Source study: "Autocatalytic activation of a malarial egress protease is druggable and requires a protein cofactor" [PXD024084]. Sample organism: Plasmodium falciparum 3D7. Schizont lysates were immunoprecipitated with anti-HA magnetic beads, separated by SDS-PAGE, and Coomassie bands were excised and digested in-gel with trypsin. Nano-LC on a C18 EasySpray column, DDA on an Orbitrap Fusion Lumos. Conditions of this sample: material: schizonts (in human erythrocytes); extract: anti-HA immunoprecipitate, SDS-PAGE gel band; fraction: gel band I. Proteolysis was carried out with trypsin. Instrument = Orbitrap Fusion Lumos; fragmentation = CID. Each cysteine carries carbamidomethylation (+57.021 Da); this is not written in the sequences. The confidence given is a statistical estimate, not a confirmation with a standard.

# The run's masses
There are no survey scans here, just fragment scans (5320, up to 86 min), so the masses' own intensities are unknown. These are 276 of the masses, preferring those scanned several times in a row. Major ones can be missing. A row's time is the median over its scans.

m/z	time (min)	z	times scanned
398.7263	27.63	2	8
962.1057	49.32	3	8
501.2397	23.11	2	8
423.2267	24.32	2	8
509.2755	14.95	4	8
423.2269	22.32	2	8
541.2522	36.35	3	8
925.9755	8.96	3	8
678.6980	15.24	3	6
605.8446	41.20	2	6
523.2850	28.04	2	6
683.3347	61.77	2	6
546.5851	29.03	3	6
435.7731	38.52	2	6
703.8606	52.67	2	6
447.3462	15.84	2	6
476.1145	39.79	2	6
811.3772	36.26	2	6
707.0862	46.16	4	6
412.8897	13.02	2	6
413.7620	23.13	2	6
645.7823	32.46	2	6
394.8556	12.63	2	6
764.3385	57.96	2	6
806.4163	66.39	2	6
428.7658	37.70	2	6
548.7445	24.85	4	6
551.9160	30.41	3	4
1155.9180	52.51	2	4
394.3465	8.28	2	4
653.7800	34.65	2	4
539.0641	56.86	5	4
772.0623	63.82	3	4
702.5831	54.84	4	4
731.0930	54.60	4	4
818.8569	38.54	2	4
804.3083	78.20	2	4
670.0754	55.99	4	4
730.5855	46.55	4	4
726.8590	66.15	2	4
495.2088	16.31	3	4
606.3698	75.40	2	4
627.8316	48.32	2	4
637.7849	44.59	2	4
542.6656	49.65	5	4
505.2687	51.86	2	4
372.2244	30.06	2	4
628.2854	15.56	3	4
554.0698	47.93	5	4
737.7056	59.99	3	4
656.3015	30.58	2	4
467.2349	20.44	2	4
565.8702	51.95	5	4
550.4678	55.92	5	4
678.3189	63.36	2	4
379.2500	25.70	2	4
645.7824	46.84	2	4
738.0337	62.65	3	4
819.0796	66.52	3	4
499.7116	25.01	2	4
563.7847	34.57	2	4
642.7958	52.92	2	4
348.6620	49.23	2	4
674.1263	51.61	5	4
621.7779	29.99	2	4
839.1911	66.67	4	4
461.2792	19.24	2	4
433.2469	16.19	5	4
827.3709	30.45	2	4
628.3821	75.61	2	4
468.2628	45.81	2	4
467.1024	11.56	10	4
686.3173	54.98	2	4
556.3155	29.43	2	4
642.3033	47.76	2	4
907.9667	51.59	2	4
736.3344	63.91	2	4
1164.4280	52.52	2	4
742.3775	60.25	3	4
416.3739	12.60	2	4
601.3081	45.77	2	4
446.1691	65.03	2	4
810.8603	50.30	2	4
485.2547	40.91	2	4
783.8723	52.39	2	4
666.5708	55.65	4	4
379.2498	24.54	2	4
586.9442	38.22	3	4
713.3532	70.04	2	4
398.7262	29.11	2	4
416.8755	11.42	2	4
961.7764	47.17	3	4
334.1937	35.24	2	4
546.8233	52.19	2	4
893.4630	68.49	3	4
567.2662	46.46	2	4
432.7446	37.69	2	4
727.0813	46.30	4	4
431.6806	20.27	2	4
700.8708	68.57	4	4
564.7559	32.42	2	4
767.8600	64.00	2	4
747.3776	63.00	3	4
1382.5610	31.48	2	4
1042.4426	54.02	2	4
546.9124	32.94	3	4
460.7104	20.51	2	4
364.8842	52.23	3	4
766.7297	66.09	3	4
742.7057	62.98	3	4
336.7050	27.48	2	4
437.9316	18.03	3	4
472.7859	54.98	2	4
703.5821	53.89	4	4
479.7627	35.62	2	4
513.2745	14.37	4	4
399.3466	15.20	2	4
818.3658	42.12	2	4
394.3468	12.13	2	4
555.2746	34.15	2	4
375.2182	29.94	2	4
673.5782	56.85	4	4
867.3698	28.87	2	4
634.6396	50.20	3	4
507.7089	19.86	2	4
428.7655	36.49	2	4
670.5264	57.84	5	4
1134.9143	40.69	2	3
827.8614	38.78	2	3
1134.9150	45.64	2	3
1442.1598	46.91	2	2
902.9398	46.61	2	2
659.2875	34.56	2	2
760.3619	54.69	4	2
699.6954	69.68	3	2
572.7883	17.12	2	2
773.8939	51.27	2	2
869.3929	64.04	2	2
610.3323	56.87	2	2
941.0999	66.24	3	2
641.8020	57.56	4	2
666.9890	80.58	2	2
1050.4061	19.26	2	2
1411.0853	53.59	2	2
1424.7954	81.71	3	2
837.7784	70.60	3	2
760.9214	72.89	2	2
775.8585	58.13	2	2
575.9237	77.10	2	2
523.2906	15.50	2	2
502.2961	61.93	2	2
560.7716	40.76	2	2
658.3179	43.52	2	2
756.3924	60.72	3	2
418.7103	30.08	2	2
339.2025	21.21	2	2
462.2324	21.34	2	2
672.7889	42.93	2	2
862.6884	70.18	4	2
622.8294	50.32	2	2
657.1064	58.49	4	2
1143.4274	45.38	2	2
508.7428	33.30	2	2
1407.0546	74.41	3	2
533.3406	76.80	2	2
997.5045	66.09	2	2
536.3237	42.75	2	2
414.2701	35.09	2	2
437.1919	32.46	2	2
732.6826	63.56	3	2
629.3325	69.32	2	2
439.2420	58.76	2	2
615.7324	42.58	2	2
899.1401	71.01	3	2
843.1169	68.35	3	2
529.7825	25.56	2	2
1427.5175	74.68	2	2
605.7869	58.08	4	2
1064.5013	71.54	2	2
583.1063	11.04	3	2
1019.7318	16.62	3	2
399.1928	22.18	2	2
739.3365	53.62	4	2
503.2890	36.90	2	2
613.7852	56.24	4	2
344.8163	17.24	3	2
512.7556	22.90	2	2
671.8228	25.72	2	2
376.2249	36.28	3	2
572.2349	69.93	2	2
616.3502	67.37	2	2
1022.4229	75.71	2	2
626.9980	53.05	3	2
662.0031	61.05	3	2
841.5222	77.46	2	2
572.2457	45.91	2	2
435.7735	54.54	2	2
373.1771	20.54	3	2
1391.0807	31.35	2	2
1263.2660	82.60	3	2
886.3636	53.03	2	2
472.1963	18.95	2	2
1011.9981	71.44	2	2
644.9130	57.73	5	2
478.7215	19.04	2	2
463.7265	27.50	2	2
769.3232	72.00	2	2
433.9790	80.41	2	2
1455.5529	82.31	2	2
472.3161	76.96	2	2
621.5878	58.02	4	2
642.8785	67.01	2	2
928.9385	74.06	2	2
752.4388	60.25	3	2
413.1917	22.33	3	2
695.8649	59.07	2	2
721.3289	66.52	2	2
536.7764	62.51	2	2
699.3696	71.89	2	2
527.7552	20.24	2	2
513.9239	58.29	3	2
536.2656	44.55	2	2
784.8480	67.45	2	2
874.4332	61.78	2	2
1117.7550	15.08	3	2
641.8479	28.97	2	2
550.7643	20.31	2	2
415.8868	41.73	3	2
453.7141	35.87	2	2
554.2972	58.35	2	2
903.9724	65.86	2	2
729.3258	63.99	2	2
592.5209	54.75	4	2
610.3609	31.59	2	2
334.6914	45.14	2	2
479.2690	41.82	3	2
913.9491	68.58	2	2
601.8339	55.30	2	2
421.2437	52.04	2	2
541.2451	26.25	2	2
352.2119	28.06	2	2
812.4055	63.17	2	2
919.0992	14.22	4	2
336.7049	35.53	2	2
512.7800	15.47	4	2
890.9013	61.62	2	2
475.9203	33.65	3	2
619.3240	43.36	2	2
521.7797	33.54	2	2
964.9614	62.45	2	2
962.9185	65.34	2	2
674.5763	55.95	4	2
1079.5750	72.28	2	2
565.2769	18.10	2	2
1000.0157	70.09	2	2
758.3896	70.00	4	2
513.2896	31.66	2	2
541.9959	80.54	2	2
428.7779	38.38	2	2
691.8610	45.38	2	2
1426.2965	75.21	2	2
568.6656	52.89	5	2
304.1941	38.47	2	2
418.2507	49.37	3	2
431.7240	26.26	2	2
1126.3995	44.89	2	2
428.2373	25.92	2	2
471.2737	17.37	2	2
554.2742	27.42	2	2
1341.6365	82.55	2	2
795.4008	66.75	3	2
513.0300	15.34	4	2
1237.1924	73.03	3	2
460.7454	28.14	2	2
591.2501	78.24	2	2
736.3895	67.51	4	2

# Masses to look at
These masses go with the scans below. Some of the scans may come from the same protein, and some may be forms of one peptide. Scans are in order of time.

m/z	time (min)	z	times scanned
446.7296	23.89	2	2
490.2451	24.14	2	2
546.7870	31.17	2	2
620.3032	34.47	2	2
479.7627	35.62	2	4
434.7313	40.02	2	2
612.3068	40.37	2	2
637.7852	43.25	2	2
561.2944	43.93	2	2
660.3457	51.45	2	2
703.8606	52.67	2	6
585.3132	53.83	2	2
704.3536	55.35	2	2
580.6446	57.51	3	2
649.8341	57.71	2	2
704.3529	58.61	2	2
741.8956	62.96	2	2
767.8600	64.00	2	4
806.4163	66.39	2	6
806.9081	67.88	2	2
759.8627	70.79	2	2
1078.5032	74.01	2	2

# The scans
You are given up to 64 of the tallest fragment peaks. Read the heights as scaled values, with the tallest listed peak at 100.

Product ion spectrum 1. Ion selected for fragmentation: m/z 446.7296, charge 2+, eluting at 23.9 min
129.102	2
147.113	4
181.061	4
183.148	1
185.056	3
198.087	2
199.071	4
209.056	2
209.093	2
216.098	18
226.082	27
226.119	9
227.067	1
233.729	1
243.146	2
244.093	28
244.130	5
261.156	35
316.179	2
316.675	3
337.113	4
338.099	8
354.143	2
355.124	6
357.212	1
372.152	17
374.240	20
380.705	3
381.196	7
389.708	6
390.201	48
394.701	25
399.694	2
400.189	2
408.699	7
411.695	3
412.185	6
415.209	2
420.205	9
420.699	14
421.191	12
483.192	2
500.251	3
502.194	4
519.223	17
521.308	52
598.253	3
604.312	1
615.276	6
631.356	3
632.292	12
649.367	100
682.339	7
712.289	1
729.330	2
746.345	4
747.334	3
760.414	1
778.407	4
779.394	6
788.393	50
Shortlist: {"NEQFINK": "99%"}
Explained peaks:
147.113: y1 +K
261.156: y2 +N
374.240: y3 +I
521.308: y4 +F
649.367: y5 +Q
778.407: y6 +E
389.708: y6^2+
244.093: b2 +NE
372.152: b3 +Q
519.223: b4 +F
746.345: b6 +IN
129.102: y1-H2O
243.146: y2-H2O
244.130: y2-NH3
357.212: y3-NH3
316.675: y5-NH3^2+
380.705: y6-H2O^2+
381.196: y6-NH3^2+
226.082: b2-H2O
227.067: b2-NH3
354.143: b3-H2O
355.124: b3-NH3
502.194: b4-NH3
615.276: b5-NH3
216.098: a2

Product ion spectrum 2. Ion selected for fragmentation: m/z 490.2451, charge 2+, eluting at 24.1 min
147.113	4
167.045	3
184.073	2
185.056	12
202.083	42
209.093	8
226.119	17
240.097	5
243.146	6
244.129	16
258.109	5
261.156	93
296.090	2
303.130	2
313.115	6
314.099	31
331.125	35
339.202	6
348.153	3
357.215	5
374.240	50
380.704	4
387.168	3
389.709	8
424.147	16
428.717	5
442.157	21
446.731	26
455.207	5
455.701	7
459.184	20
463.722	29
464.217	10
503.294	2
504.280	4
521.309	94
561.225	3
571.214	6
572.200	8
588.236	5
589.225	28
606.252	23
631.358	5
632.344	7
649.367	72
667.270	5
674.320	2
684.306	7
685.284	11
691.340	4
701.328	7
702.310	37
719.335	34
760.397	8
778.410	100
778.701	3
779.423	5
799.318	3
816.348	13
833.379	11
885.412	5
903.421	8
Against scan 1, this peptide measures about 87.03 Da heavier. Recurring here: that scan's y1, y2, y3, y4, y5, y6 and y6^2+. Shifted by that mass: scan 1's b2 to 331.125 (b3 here), b3 to 459.184 (b4 here), b4 to 606.252 (b5 here), b6 to 833.379 (b7 here).
Shortlist: {"SNEQFINK": "99%"}
Explained peaks:
147.113: y1 +K
261.156: y2 +N
374.240: y3 +I
521.309: y4 +F
649.367: y5 +Q
778.410: y6 +E
389.709: y6^2+
446.731: y7^2+ +N
202.083: b2 +SN
331.125: b3 +E
459.184: b4 +Q
606.252: b5 +F
719.335: b6 +I
833.379: b7 +N
243.146: y2-H2O
244.129: y2-NH3
357.215: y3-NH3
504.280: y4-NH3
632.344: y5-NH3
760.397: y6-H2O
380.704: y6-H2O^2+
184.073: b2-H2O
185.056: b2-NH3
313.115: b3-H2O
314.099: b3-NH3
442.157: b4-NH3
588.236: b5-H2O
589.225: b5-NH3
701.328: b6-H2O
702.310: b6-NH3
816.348: b7-NH3
303.130: a3
691.340: a6
240.097: int(EQ-H2O)
258.109: int(EQ)

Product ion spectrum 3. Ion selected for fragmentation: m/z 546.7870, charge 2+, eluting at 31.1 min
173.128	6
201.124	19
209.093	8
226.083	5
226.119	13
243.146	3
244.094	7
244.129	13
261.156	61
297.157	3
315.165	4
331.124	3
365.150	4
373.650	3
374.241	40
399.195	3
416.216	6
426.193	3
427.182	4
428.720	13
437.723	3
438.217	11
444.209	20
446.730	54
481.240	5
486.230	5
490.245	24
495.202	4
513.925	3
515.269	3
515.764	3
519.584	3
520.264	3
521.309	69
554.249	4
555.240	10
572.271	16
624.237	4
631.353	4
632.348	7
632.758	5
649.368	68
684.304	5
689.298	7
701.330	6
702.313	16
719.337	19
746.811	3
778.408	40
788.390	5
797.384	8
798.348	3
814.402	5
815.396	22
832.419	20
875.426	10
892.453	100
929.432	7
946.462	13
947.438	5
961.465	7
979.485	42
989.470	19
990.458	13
Compared with scan 2, this peptide measures about 113.08 Da heavier. Recurring here: scan 2's y2, y3, y4, y5, y6 and y7^2+. Shifted by that mass: that scan's b2 to 315.165 (b3 here), b3 to 444.209 (b4 here), b4 to 572.271 (b5 here), b5 to 719.337 (b6 here), b6 to 832.419 (b7 here).
Shortlist: {"LSNEQFINK": "99%"}
Explained peaks:
261.156: y2 +NK
374.241: y3 +I
521.309: y4 +F
649.368: y5 +Q
778.408: y6 +E
892.453: y7 +N
446.730: y7^2+
979.485: y8 +S
490.245: y8^2+
201.124: b2 +LS
315.165: b3 +N
444.209: b4 +E
572.271: b5 +Q
719.337: b6 +F
832.419: b7 +I
946.462: b8 +N
243.146: y2-H2O
244.129: y2-NH3
875.426: y7-NH3
437.723: y7-H2O^2+
438.217: y7-NH3^2+
481.240: y8-H2O^2+
297.157: b3-H2O
427.182: b4-NH3
555.240: b5-NH3
701.330: b6-H2O
702.313: b6-NH3
815.396: b7-NH3
929.432: b8-NH3
173.128: a2
416.216: a4
226.083: int(NE-H2O)
244.094: int(NE)
331.124: int(SNE)

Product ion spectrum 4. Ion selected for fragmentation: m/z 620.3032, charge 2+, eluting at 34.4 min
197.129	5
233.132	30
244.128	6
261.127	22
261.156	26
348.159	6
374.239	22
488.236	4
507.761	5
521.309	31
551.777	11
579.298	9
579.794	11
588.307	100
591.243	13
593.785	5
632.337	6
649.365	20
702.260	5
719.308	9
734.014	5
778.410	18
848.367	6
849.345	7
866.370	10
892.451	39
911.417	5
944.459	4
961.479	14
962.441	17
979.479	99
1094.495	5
Against scan 3, the neutral mass is about 147.03 Da heavier. Shared peaks include scan 3's y2, y3, y4, y5, y6, y7 and y8. Moved by the same mass: scan 3's b2 to 348.159 (b3 here), b4 to 591.243 (b5 here), b5 to 719.308 (b6 here), b6 to 866.370 (b7 here).
Shortlist: {"M[Oxidation]LSNEQFINK": "99%"}
Explained peaks:
261.156: y2 +NK
374.239: y3 +I
521.309: y4 +F
649.365: y5 +Q
778.410: y6 +E
892.451: y7 +N
979.479: y8 +S
261.127: b2 +M[Oxidation]L
348.159: b3 +S
591.243: b5 +NE
719.308: b6 +Q
866.370: b7 +F
244.128: y2-NH3
632.337: y5-NH3
961.479: y8-H2O
197.129: b2-CH4SO
848.367: b7-H2O
849.345: b7-NH3
233.132: a2
588.307: precursor-CH4SO^2+

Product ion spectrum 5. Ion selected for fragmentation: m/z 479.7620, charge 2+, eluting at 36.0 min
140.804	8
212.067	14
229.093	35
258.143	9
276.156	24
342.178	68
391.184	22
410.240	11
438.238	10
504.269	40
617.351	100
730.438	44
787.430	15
Shortlist: {"NNIILDEK": "99%"}
Explained peaks:
276.156: y2 +EK
391.184: y3 +D
504.269: y4 +L
617.351: y5 +I
730.438: y6 +I
229.093: b2 +NN
342.178: b3 +I
258.143: y2-H2O
212.067: b2-NH3
438.238: b4-NH3

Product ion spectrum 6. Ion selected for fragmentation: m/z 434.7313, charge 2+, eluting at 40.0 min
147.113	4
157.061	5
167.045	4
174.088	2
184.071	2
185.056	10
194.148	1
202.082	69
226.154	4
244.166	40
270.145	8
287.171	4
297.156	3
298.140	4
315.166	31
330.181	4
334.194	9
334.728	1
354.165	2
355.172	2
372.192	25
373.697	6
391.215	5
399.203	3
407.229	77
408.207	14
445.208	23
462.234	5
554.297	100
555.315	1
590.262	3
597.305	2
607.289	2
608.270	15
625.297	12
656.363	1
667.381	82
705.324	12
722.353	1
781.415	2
Shortlist: {"SNLFYPK": "99%"}
Explained peaks:
147.113: y1 +K
244.166: y2 +P
407.229: y3 +Y
554.297: y4 +F
667.381: y5 +L
334.194: y5^2+
391.215: y6^2+ +N
202.082: b2 +SN
315.166: b3 +L
462.234: b4 +F
625.297: b5 +Y
722.353: b6 +P
226.154: y2-H2O
184.071: b2-H2O
185.056: b2-NH3
297.156: b3-H2O
298.140: b3-NH3
445.208: b4-NH3
607.289: b5-H2O
608.270: b5-NH3
705.324: b6-NH3
174.088: a2
287.171: a3
597.305: a5

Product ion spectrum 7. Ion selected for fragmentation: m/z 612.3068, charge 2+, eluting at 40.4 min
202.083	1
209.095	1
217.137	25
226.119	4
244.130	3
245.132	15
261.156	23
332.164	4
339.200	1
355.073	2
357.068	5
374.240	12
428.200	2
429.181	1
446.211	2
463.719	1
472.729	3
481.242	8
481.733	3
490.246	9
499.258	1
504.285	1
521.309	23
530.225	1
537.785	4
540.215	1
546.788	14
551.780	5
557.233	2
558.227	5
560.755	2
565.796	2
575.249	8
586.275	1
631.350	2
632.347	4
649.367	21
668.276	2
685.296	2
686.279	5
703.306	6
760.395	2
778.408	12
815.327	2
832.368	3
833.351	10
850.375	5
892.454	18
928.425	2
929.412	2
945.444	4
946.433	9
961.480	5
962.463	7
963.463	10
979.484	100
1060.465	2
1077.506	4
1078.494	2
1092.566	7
Against scan 4, the neutral mass is about 15.99 Da lighter. The peaks in common include that scan's y2, y3, y4, y5, y6, y7 and y8. Moved by the same mass: scan 4's b2 to 245.132, b3 to 332.164, b5 to 575.249, b6 to 703.306, b7 to 850.375.
Shortlist: {"MLSNEQFINK": "99%"}
Explained peaks:
261.156: y2 +NK
374.240: y3 +I
521.309: y4 +F
649.367: y5 +Q
778.408: y6 +E
892.454: y7 +N
979.484: y8 +S
490.246: y8^2+
1092.566: y9 +L
546.788: y9^2+
245.132: b2 +ML
332.164: b3 +S
446.211: b4 +N
575.249: b5 +E
703.306: b6 +Q
850.375: b7 +F
963.463: b8 +I
1077.506: b9 +N
244.130: y2-NH3
504.285: y4-NH3
632.347: y5-NH3
760.395: y6-H2O
961.480: y8-H2O
962.463: y8-NH3
481.242: y8-H2O^2+
481.733: y8-NH3^2+
537.785: y9-H2O^2+
428.200: b4-H2O
429.181: b4-NH3
558.227: b5-NH3
685.296: b6-H2O
686.279: b6-NH3
832.368: b7-H2O
833.351: b7-NH3
945.444: b8-H2O
946.433: b8-NH3
217.137: a2
202.083: int(SN)

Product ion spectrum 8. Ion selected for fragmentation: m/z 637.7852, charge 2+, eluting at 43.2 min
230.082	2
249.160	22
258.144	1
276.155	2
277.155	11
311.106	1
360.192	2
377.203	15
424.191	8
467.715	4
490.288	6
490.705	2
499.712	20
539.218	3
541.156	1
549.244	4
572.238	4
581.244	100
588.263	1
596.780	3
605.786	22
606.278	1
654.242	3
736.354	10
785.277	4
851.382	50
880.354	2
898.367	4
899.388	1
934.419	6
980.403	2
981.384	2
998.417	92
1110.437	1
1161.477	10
Shortlist: {"IYM[Oxidation]DDMLTEK": "99%"}
Explained peaks:
276.155: y2 +EK
377.203: y3 +T
490.288: y4 +L
736.354: y6 +DM
851.382: y7 +D
998.417: y8 +M[Oxidation]
499.712: y8^2+
1161.477: y9 +Y
581.244: y9^2+
277.155: b2 +IY
424.191: b3 +M[Oxidation]
539.218: b4 +D
654.242: b5 +D
785.277: b6 +M
898.367: b7 +L
258.144: y2-H2O
934.419: y8-CH4SO
980.403: y8-H2O
981.384: y8-NH3
467.715: y8-CH4SO^2+
490.705: y8-H2O^2+
549.244: y9-CH4SO^2+
572.238: y9-H2O^2+
360.192: b3-CH4SO
880.354: b7-H2O
249.160: a2
605.786: precursor-CH4SO^2+
311.106: int(YM[Oxidation])
541.156: int(YM[Oxidation]DD)

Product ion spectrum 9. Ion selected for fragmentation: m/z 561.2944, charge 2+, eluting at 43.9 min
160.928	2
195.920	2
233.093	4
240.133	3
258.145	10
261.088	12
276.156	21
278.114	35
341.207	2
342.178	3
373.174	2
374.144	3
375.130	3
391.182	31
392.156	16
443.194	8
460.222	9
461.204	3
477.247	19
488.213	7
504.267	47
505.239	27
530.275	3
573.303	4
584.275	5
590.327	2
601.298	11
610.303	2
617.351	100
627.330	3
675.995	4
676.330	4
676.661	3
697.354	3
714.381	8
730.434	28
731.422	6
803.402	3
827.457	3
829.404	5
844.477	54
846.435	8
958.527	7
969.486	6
Against scan 5, this peptide measures about 163.06 Da heavier. Shared peaks include scan 5's y2, y3, y4, y5 and y6. Shifted by that mass: scan 5's b2 to 392.156 (b3 here), b3 to 505.239 (b4 here).
Shortlist: {"YNNIILDEK": "99%"}
Explained peaks:
276.156: y2 +EK
391.182: y3 +D
504.267: y4 +L
617.351: y5 +I
730.434: y6 +I
844.477: y7 +N
958.527: y8 +N
278.114: b2 +YN
392.156: b3 +N
505.239: b4 +I
846.435: b7 +ILD
258.145: y2-H2O
373.174: y3-H2O
827.457: y7-NH3
261.088: b2-NH3
374.144: b3-H2O
375.130: b3-NH3
488.213: b4-NH3
601.298: b5-NH3
714.381: b6-NH3
829.404: b7-NH3
477.247: a4
342.178: int(NNI)

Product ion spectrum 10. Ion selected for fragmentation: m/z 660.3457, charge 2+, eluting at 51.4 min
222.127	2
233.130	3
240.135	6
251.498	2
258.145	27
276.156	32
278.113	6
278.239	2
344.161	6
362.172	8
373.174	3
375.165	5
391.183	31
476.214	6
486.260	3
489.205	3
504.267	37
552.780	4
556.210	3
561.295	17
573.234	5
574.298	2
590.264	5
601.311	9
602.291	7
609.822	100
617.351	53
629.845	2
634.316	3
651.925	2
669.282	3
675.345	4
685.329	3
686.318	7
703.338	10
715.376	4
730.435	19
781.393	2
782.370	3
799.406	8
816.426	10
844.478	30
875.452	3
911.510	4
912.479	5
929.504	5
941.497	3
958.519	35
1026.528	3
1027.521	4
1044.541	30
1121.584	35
Against scan 9, the neutral mass is about 198.10 Da heavier. The peaks in common include scan 9's y2, y3, y4, y5, y6, y7 and y8. Moved by the same mass: scan 9's b2 to 476.214 (b4 here), b4 to 703.338 (b6 here), b7 to 1044.541 (b9 here).
Shortlist: {"TPYNNIILDEK": "99%"}
Explained peaks:
276.156: y2 +EK
391.183: y3 +D
504.267: y4 +L
617.351: y5 +I
730.435: y6 +I
844.478: y7 +N
958.519: y8 +N
1121.584: y9 +Y
561.295: y9^2+
609.822: y10^2+ +P
362.172: b3 +TPY
476.214: b4 +N
703.338: b6 +NI
816.426: b7 +I
929.504: b8 +L
1044.541: b9 +D
258.145: y2-H2O
373.174: y3-H2O
486.260: y4-H2O
941.497: y8-NH3
552.780: y9-NH3^2+
601.311: y10-NH3^2+
344.161: b3-H2O
573.234: b5-NH3
685.329: b6-H2O
686.318: b6-NH3
799.406: b7-NH3
912.479: b8-NH3
1026.528: b9-H2O
675.345: a6
278.113: int(YN)
375.165: int(PYN)
602.291: int(PYNNI)
715.376: int(PYNNII)

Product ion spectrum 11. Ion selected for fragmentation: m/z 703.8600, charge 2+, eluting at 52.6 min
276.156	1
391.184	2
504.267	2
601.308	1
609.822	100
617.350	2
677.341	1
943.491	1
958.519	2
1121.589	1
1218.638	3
Relative to scan 10, this peptide measures about 87.03 Da heavier. Shared peaks include that scan's y2, y3, y4, y5, y8, y9 and y10^2+.
Shortlist: {"STPYNNIILDEK": "99%"}
Explained peaks:
276.156: y2 +EK
391.184: y3 +D
504.267: y4 +L
617.350: y5 +I
958.519: y8 +NNI
1121.589: y9 +Y
1218.638: y10 +P
609.822: y10^2+
601.308: y10-NH3^2+

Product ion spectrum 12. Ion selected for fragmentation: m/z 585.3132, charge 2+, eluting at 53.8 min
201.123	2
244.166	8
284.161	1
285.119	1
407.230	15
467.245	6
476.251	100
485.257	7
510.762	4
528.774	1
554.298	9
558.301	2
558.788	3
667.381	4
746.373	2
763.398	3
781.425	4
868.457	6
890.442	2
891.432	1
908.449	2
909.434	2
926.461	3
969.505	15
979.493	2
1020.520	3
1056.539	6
Relative to scan 6, this peptide measures about 301.16 Da heavier. The peaks in common include scan 6's y2, y3, y4 and y5. Moved by the same mass: scan 6's b4 to 763.398 (b7 here), b5 to 926.461 (b8 here).
Shortlist: {"ISTSNLFYPK": "99%"}
Explained peaks:
244.166: y2 +PK
407.230: y3 +Y
554.298: y4 +F
667.381: y5 +L
781.425: y6 +N
868.457: y7 +S
969.505: y8 +T
485.257: y8^2+
1056.539: y9 +S
528.774: y9^2+
201.123: b2 +IS
763.398: b7
926.461: b8 +Y
476.251: y8-H2O^2+
284.161: b3-H2O
746.373: b7-NH3
908.449: b8-H2O
909.434: b8-NH3

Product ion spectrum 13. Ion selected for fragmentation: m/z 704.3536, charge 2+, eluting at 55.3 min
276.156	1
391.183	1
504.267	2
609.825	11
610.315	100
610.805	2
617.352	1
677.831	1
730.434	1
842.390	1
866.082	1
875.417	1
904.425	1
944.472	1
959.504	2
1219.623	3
Compared with scan 11, the neutral mass is about 0.99 Da heavier. The peaks in common include scan 11's y2, y3, y4 and y5. Shifted by that mass, divided by the ion's charge: scan 11's y8 to 959.504, y10 to 1219.623, y10^2+ to 610.315.
Shortlist: {"STPYNN[Deamidated]IILDEK": "55%", "STPYN[Deamidated]NIILDEK": "40%"}
The peaks do not settle the modification site.
Explained peaks (top candidate):
276.156: y2 +EK
391.183: y3 +D
504.267: y4 +L
617.352: y5 +I
730.434: y6 +I
959.504: y8 +NN[Deamidated]
1219.623: y10 +PY
610.315: y10^2+

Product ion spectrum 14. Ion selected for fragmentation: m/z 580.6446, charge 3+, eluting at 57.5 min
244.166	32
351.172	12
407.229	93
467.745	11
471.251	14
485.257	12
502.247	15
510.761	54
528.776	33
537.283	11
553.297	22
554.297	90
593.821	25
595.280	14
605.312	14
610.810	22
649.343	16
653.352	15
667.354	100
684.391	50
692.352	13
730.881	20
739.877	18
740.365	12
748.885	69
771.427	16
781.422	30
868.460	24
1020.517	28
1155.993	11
Compared with scan 12, this peptide measures about 570.30 Da heavier. Shared peaks include that scan's y2, y3, y4, y6, y7, y8^2+ and y9^2+. Moved by the same mass: that scan's b2 to 771.427 (b7 here).
Shortlist: {"KELAEISTSNLFYPK": "99%"}
Explained peaks:
244.166: y2 +PK
407.229: y3 +Y
554.297: y4 +F
781.422: y6 +NL
868.460: y7 +S
485.257: y8^2+ +T
528.776: y9^2+ +S
684.391: b6
771.427: b7 +S
537.283: b10^2+ +TSN
593.821: b11^2+ +L
667.354: b12^2+ +F
748.885: b13^2+ +Y
553.297: b5-H2O
471.251: b9-H2O^2+
739.877: b13-H2O^2+
740.365: b13-NH3^2+

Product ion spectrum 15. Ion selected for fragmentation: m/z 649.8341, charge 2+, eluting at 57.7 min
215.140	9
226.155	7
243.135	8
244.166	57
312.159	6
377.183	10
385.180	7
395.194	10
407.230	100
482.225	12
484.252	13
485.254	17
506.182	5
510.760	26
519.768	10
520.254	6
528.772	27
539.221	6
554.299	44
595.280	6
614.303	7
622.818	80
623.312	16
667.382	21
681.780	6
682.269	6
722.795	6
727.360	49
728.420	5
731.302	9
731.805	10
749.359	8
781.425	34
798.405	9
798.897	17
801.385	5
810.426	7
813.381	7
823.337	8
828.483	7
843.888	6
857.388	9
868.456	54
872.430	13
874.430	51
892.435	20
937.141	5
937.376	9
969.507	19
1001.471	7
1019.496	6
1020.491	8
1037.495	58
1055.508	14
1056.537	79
Against scan 12, the neutral mass is about 129.04 Da heavier. Recurring here: scan 12's y4, y5, y6, y7, y8, y8^2+, y9 and y9^2+. Shifted by that mass: that scan's b7 to 892.435 (b8 here), b8 to 1055.508 (b9 here).
Shortlist: {"EISTSNLFYPK": "99%"}
Explained peaks:
244.166: y2 +PK
407.230: y3 +Y
554.299: y4 +F
667.382: y5 +L
781.425: y6 +N
868.456: y7 +S
969.507: y8 +T
485.254: y8^2+
1056.537: y9 +S
528.772: y9^2+
243.135: b2 +EI
892.435: b8
1055.508: b9 +Y
226.155: y2-H2O
519.768: y9-H2O^2+
520.254: y9-NH3^2+
312.159: b3-H2O
727.360: b7-H2O
874.430: b8-H2O
1037.495: b9-H2O
215.140: a2

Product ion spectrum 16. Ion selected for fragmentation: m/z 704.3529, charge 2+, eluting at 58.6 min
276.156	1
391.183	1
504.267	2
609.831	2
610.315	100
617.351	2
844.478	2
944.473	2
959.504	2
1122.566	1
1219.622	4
Compared with scan 11, this peptide measures about 0.99 Da heavier. Recurring here: scan 11's y2, y3, y4 and y5. Shifted by that mass, divided by the ion's charge: that scan's y8 to 959.504, y9 to 1122.566, y10 to 1219.622, y10^2+ to 610.315.
Shortlist: {"STPYN[Deamidated]NIILDEK": "95%"}
Explained peaks:
276.156: y2 +EK
391.183: y3 +D
504.267: y4 +L
617.351: y5 +I
844.478: y7 +NI
959.504: y8 +N[Deamidated]
1122.566: y9 +Y
1219.622: y10 +P
610.315: y10^2+

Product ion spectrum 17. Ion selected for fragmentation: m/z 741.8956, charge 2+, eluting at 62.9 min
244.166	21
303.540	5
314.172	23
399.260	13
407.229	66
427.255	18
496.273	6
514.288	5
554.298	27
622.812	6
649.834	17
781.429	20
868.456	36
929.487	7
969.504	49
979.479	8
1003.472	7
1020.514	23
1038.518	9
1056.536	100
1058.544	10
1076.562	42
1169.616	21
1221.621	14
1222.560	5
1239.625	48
Compared with scan 15, the neutral mass is about 184.12 Da heavier. Recurring here: that scan's y2, y3, y4, y6, y7, y8 and y9. Shifted by that mass: that scan's b2 to 427.255 (b4 here), b8 to 1076.562 (b10 here), b9 to 1239.625 (b11 here).
Shortlist: {"LAEISTSNLFYPK": "99%"}
Explained peaks:
244.166: y2 +PK
407.229: y3 +Y
554.298: y4 +F
781.429: y6 +NL
868.456: y7 +S
969.504: y8 +T
1056.536: y9 +S
1169.616: y10 +I
649.834: y11^2+ +E
314.172: b3 +LAE
427.255: b4 +I
514.288: b5 +S
929.487: b9
1076.562: b10 +F
1239.625: b11 +Y
1038.518: y9-H2O
496.273: b5-H2O
1058.544: b10-H2O
1221.621: b11-H2O
399.260: a4

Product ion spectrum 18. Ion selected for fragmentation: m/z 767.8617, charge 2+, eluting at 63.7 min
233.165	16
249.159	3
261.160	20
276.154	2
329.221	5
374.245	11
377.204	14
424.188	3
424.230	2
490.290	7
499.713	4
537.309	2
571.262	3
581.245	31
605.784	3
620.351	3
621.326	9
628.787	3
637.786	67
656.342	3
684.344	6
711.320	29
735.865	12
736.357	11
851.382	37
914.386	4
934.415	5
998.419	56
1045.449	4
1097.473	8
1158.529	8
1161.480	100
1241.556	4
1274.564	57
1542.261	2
Relative to scan 8, the neutral mass is about 260.15 Da heavier. Shared peaks include scan 8's y3, y4, y6, y7, y8, y8^2+, y9 and y9^2+. Moved by the same mass: scan 8's b2 to 537.309 (b4 here), b3 to 684.344 (b5 here), b6 to 1045.449 (b8 here), b7 to 1158.529 (b9 here).
Shortlist: {"IFIYM[Oxidation]DDMLTEK": "99%"}
Explained peaks:
276.154: y2 +EK
377.204: y3 +T
490.290: y4 +L
621.326: y5 +M
736.357: y6 +D
851.382: y7 +D
998.419: y8 +M[Oxidation]
499.713: y8^2+
1161.480: y9 +Y
581.245: y9^2+
1274.564: y10 +I
637.786: y10^2+
711.320: y11^2+ +F
261.160: b2 +IF
374.245: b3 +I
537.309: b4 +Y
684.344: b5 +M[Oxidation]
1045.449: b8 +DDM
1158.529: b9 +L
934.415: y8-CH4SO
605.784: y10-CH4SO^2+
628.787: y10-H2O^2+
1241.556: b10-H2O
233.165: a2
735.865: precursor-CH4SO^2+
424.188: int(IYM[Oxidation])
571.262: int(FIYM[Oxidation])

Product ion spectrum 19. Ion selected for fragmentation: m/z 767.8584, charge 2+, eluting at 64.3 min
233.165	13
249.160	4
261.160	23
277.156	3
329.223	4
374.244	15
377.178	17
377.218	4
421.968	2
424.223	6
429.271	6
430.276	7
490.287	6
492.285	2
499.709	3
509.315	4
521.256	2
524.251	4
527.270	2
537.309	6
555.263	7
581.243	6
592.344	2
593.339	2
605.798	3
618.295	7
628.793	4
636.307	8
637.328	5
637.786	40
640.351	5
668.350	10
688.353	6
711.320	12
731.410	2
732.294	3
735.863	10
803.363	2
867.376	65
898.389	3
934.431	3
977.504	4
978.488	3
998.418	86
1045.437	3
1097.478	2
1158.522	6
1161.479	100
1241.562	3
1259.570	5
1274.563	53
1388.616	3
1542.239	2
The same precursor as scan 18. A modification may sit on another residue here, which would move the fragments between the two sites. Recurring here: scan 18's y4, y8, y8^2+, y9, y9^2+, y10, y10^2+ and y11^2+.
Shortlist: {"IFIYMDDM[Oxidation]LTEK": "99%"}
Explained peaks:
490.287: y4
637.328: y5 +M[Oxidation]
867.376: y7 +DD
998.418: y8 +M
499.709: y8^2+
1161.479: y9 +Y
581.243: y9^2+
1274.563: y10 +I
637.786: y10^2+
711.320: y11^2+ +F
261.160: b2 +IF
374.244: b3 +I
537.309: b4 +Y
668.350: b5 +M
1045.437: b8 +DDM[Oxidation]
1158.522: b9 +L
1259.570: b10 +T
1388.616: b11 +E
688.353: y6-CH4SO
1097.478: y9-CH4SO
1241.562: b10-H2O
233.165: a2
509.315: a4
640.351: a5
735.863: precursor-CH4SO^2+
249.160: int(IY-CO)
277.156: int(IY)
424.223: int(FIY)
555.263: int(FIYM)

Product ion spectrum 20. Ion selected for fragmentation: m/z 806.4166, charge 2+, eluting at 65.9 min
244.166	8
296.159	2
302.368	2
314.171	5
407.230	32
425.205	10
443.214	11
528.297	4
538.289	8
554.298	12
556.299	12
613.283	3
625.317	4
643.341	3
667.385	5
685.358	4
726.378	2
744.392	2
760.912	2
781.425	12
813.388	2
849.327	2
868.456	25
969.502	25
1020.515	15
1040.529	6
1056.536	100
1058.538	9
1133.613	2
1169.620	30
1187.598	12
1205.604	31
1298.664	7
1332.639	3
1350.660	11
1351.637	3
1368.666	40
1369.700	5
Against scan 14, the neutral mass is about 128.09 Da lighter. The peaks in common include that scan's y2, y3, y4, y6 and y7. Moved by the same mass: that scan's b6 to 556.299 (b5 here).
Shortlist: {"ELAEISTSNLFYPK": "99%"}
Explained peaks:
244.166: y2 +PK
407.230: y3 +Y
554.298: y4 +F
667.385: y5 +L
781.425: y6 +N
868.456: y7 +S
969.502: y8 +T
1056.536: y9 +S
1169.620: y10 +I
1298.664: y11 +E
1369.700: y12 +A
685.358: y12^2+
314.171: b3 +ELA
443.214: b4 +E
556.299: b5 +I
1058.538: b10
1205.604: b11 +F
1368.666: b12 +Y
296.159: b3-H2O
425.205: b4-H2O
538.289: b5-H2O
625.317: b6-H2O
1040.529: b10-H2O
1187.598: b11-H2O
1350.660: b12-H2O
1351.637: b12-NH3

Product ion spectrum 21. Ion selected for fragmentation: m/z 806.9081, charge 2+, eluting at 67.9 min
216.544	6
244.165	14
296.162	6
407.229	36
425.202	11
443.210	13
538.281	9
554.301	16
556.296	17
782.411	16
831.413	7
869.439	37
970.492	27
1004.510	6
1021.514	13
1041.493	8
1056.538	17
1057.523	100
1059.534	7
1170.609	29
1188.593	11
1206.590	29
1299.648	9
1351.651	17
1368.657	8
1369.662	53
Relative to scan 20, the neutral mass is about 0.98 Da heavier. The peaks in common include scan 20's b4, b5, y2, y3 and y4. Moved by the same mass: scan 20's b10 to 1059.534, b11 to 1206.590, b12 to 1369.662, y6 to 782.411, y7 to 869.439.
Shortlist: {"ELAEISTSN[Deamidated]LFYPK": "95%"}
Explained peaks:
244.165: y2 +PK
407.229: y3 +Y
554.301: y4 +F
782.411: y6 +N[Deamidated]L
869.439: y7 +S
970.492: y8 +T
1057.523: y9 +S
1170.609: y10 +I
1299.648: y11 +E
443.210: b4
556.296: b5 +I
831.413: b8 +STS
1059.534: b10 +N[Deamidated]L
1206.590: b11 +F
1369.662: b12 +Y
296.162: b3-H2O
425.202: b4-H2O
538.281: b5-H2O
1041.493: b10-H2O
1188.593: b11-H2O
1351.651: b12-H2O

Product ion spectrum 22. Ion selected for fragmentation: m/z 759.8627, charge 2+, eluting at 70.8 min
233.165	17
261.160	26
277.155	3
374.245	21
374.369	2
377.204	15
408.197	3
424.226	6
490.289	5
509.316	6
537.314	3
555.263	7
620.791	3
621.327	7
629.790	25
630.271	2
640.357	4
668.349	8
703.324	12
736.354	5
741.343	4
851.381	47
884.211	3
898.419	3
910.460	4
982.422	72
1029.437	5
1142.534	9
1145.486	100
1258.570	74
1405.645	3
Compared with scan 19, the neutral mass is about 15.99 Da lighter. Recurring here: scan 19's b2, b3, b4, b5 and y4. Shifted by that mass: scan 19's b8 to 1029.437, b9 to 1142.534, y5 to 621.327, y7 to 851.381, y8 to 982.422.
Shortlist: {"IFIYMDDMLTEK": "99%"}
Explained peaks:
377.204: y3 +TEK
490.289: y4 +L
621.327: y5 +M
736.354: y6 +D
851.381: y7 +D
982.422: y8 +M
1145.486: y9 +Y
1258.570: y10 +I
629.790: y10^2+
1405.645: y11 +F
703.324: y11^2+
261.160: b2 +IF
374.245: b3 +I
537.314: b4 +Y
668.349: b5 +M
1029.437: b8 +DDM
1142.534: b9 +L
620.791: y10-H2O^2+
233.165: a2
509.316: a4
640.357: a5
277.155: int(IY)
408.197: int(IYM)
424.226: int(FIY)
555.263: int(FIYM)

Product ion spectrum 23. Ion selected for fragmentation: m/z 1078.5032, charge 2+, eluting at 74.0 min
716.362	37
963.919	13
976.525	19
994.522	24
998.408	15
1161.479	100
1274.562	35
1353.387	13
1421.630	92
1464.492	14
Shortlist: {"DIYQTIFIYMDDM[Oxidation]LTEK as its M+1 isotope": "45%", "DIYQTIFIYM[Oxidation]DDMLTEK as its M+1 isotope": "45%"}
The peaks do not settle the modification site.
Explained peaks (top candidate):
998.408: y8
1161.479: y9 +Y
1274.562: y10 +I
1421.630: y11 +F
994.522: b8
716.362: b6-H2O

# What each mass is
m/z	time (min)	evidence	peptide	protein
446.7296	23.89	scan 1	NEQFINK	Merozoite surface protein MSA180 (Q8IJQ4)
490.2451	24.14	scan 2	SNEQFINK	Merozoite surface protein MSA180 (Q8IJQ4)
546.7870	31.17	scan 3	LSNEQFINK	Merozoite surface protein MSA180 (Q8IJQ4)
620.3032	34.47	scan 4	M[Oxidation]LSNEQFINK	Merozoite surface protein MSA180 (Q8IJQ4)
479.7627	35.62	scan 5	NNIILDEK	Merozoite surface protein MSA180 (Q8IJQ4)
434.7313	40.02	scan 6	SNLFYPK	Merozoite surface protein MSA180 (Q8IJQ4)
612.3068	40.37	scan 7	MLSNEQFINK	Merozoite surface protein MSA180 (Q8IJQ4)
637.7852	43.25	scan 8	IYM[Oxidation]DDMLTEK	Merozoite surface protein MSA180 (Q8IJQ4)
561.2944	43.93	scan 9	YNNIILDEK	Merozoite surface protein MSA180 (Q8IJQ4)
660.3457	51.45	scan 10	TPYNNIILDEK	Merozoite surface protein MSA180 (Q8IJQ4)
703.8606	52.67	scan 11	STPYNNIILDEK	Merozoite surface protein MSA180 (Q8IJQ4)
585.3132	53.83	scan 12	ISTSNLFYPK	Merozoite surface protein MSA180 (Q8IJQ4)
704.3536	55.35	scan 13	STPYNN[Deamidated]IILDEK (site uncertain)	Merozoite surface protein MSA180 (Q8IJQ4)
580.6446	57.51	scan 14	KELAEISTSNLFYPK	Merozoite surface protein MSA180 (Q8IJQ4)
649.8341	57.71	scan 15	EISTSNLFYPK	Merozoite surface protein MSA180 (Q8IJQ4)
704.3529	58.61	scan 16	STPYN[Deamidated]NIILDEK	Merozoite surface protein MSA180 (Q8IJQ4)
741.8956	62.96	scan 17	LAEISTSNLFYPK	Merozoite surface protein MSA180 (Q8IJQ4)
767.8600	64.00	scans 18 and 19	IFIYM[Oxidation]DDMLTEK	Merozoite surface protein MSA180 (Q8IJQ4)
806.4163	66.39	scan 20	ELAEISTSNLFYPK	Merozoite surface protein MSA180 (Q8IJQ4)
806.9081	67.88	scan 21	ELAEISTSN[Deamidated]LFYPK	Merozoite surface protein MSA180 (Q8IJQ4)
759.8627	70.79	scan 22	IFIYMDDMLTEK	Merozoite surface protein MSA180 (Q8IJQ4)
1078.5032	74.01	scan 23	DIYQTIFIYMDDM[Oxidation]LTEK as its M+1 isotope (site uncertain)	Merozoite surface protein MSA180 (Q8IJQ4)

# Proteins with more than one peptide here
- Scans 1, 2, 3, 4, 5, 6, 7, 8, 9, 10, 11, 12, 13, 14, 15, 16, 17, 18, 19, 20, 21, 22 and 23: 17 peptides of Merozoite surface protein MSA180 (PF3D7_1014100, Q8IJQ4). These scans cover residues 1224-1233, 1238-1252 and 1259-1287 of its 1455 residues.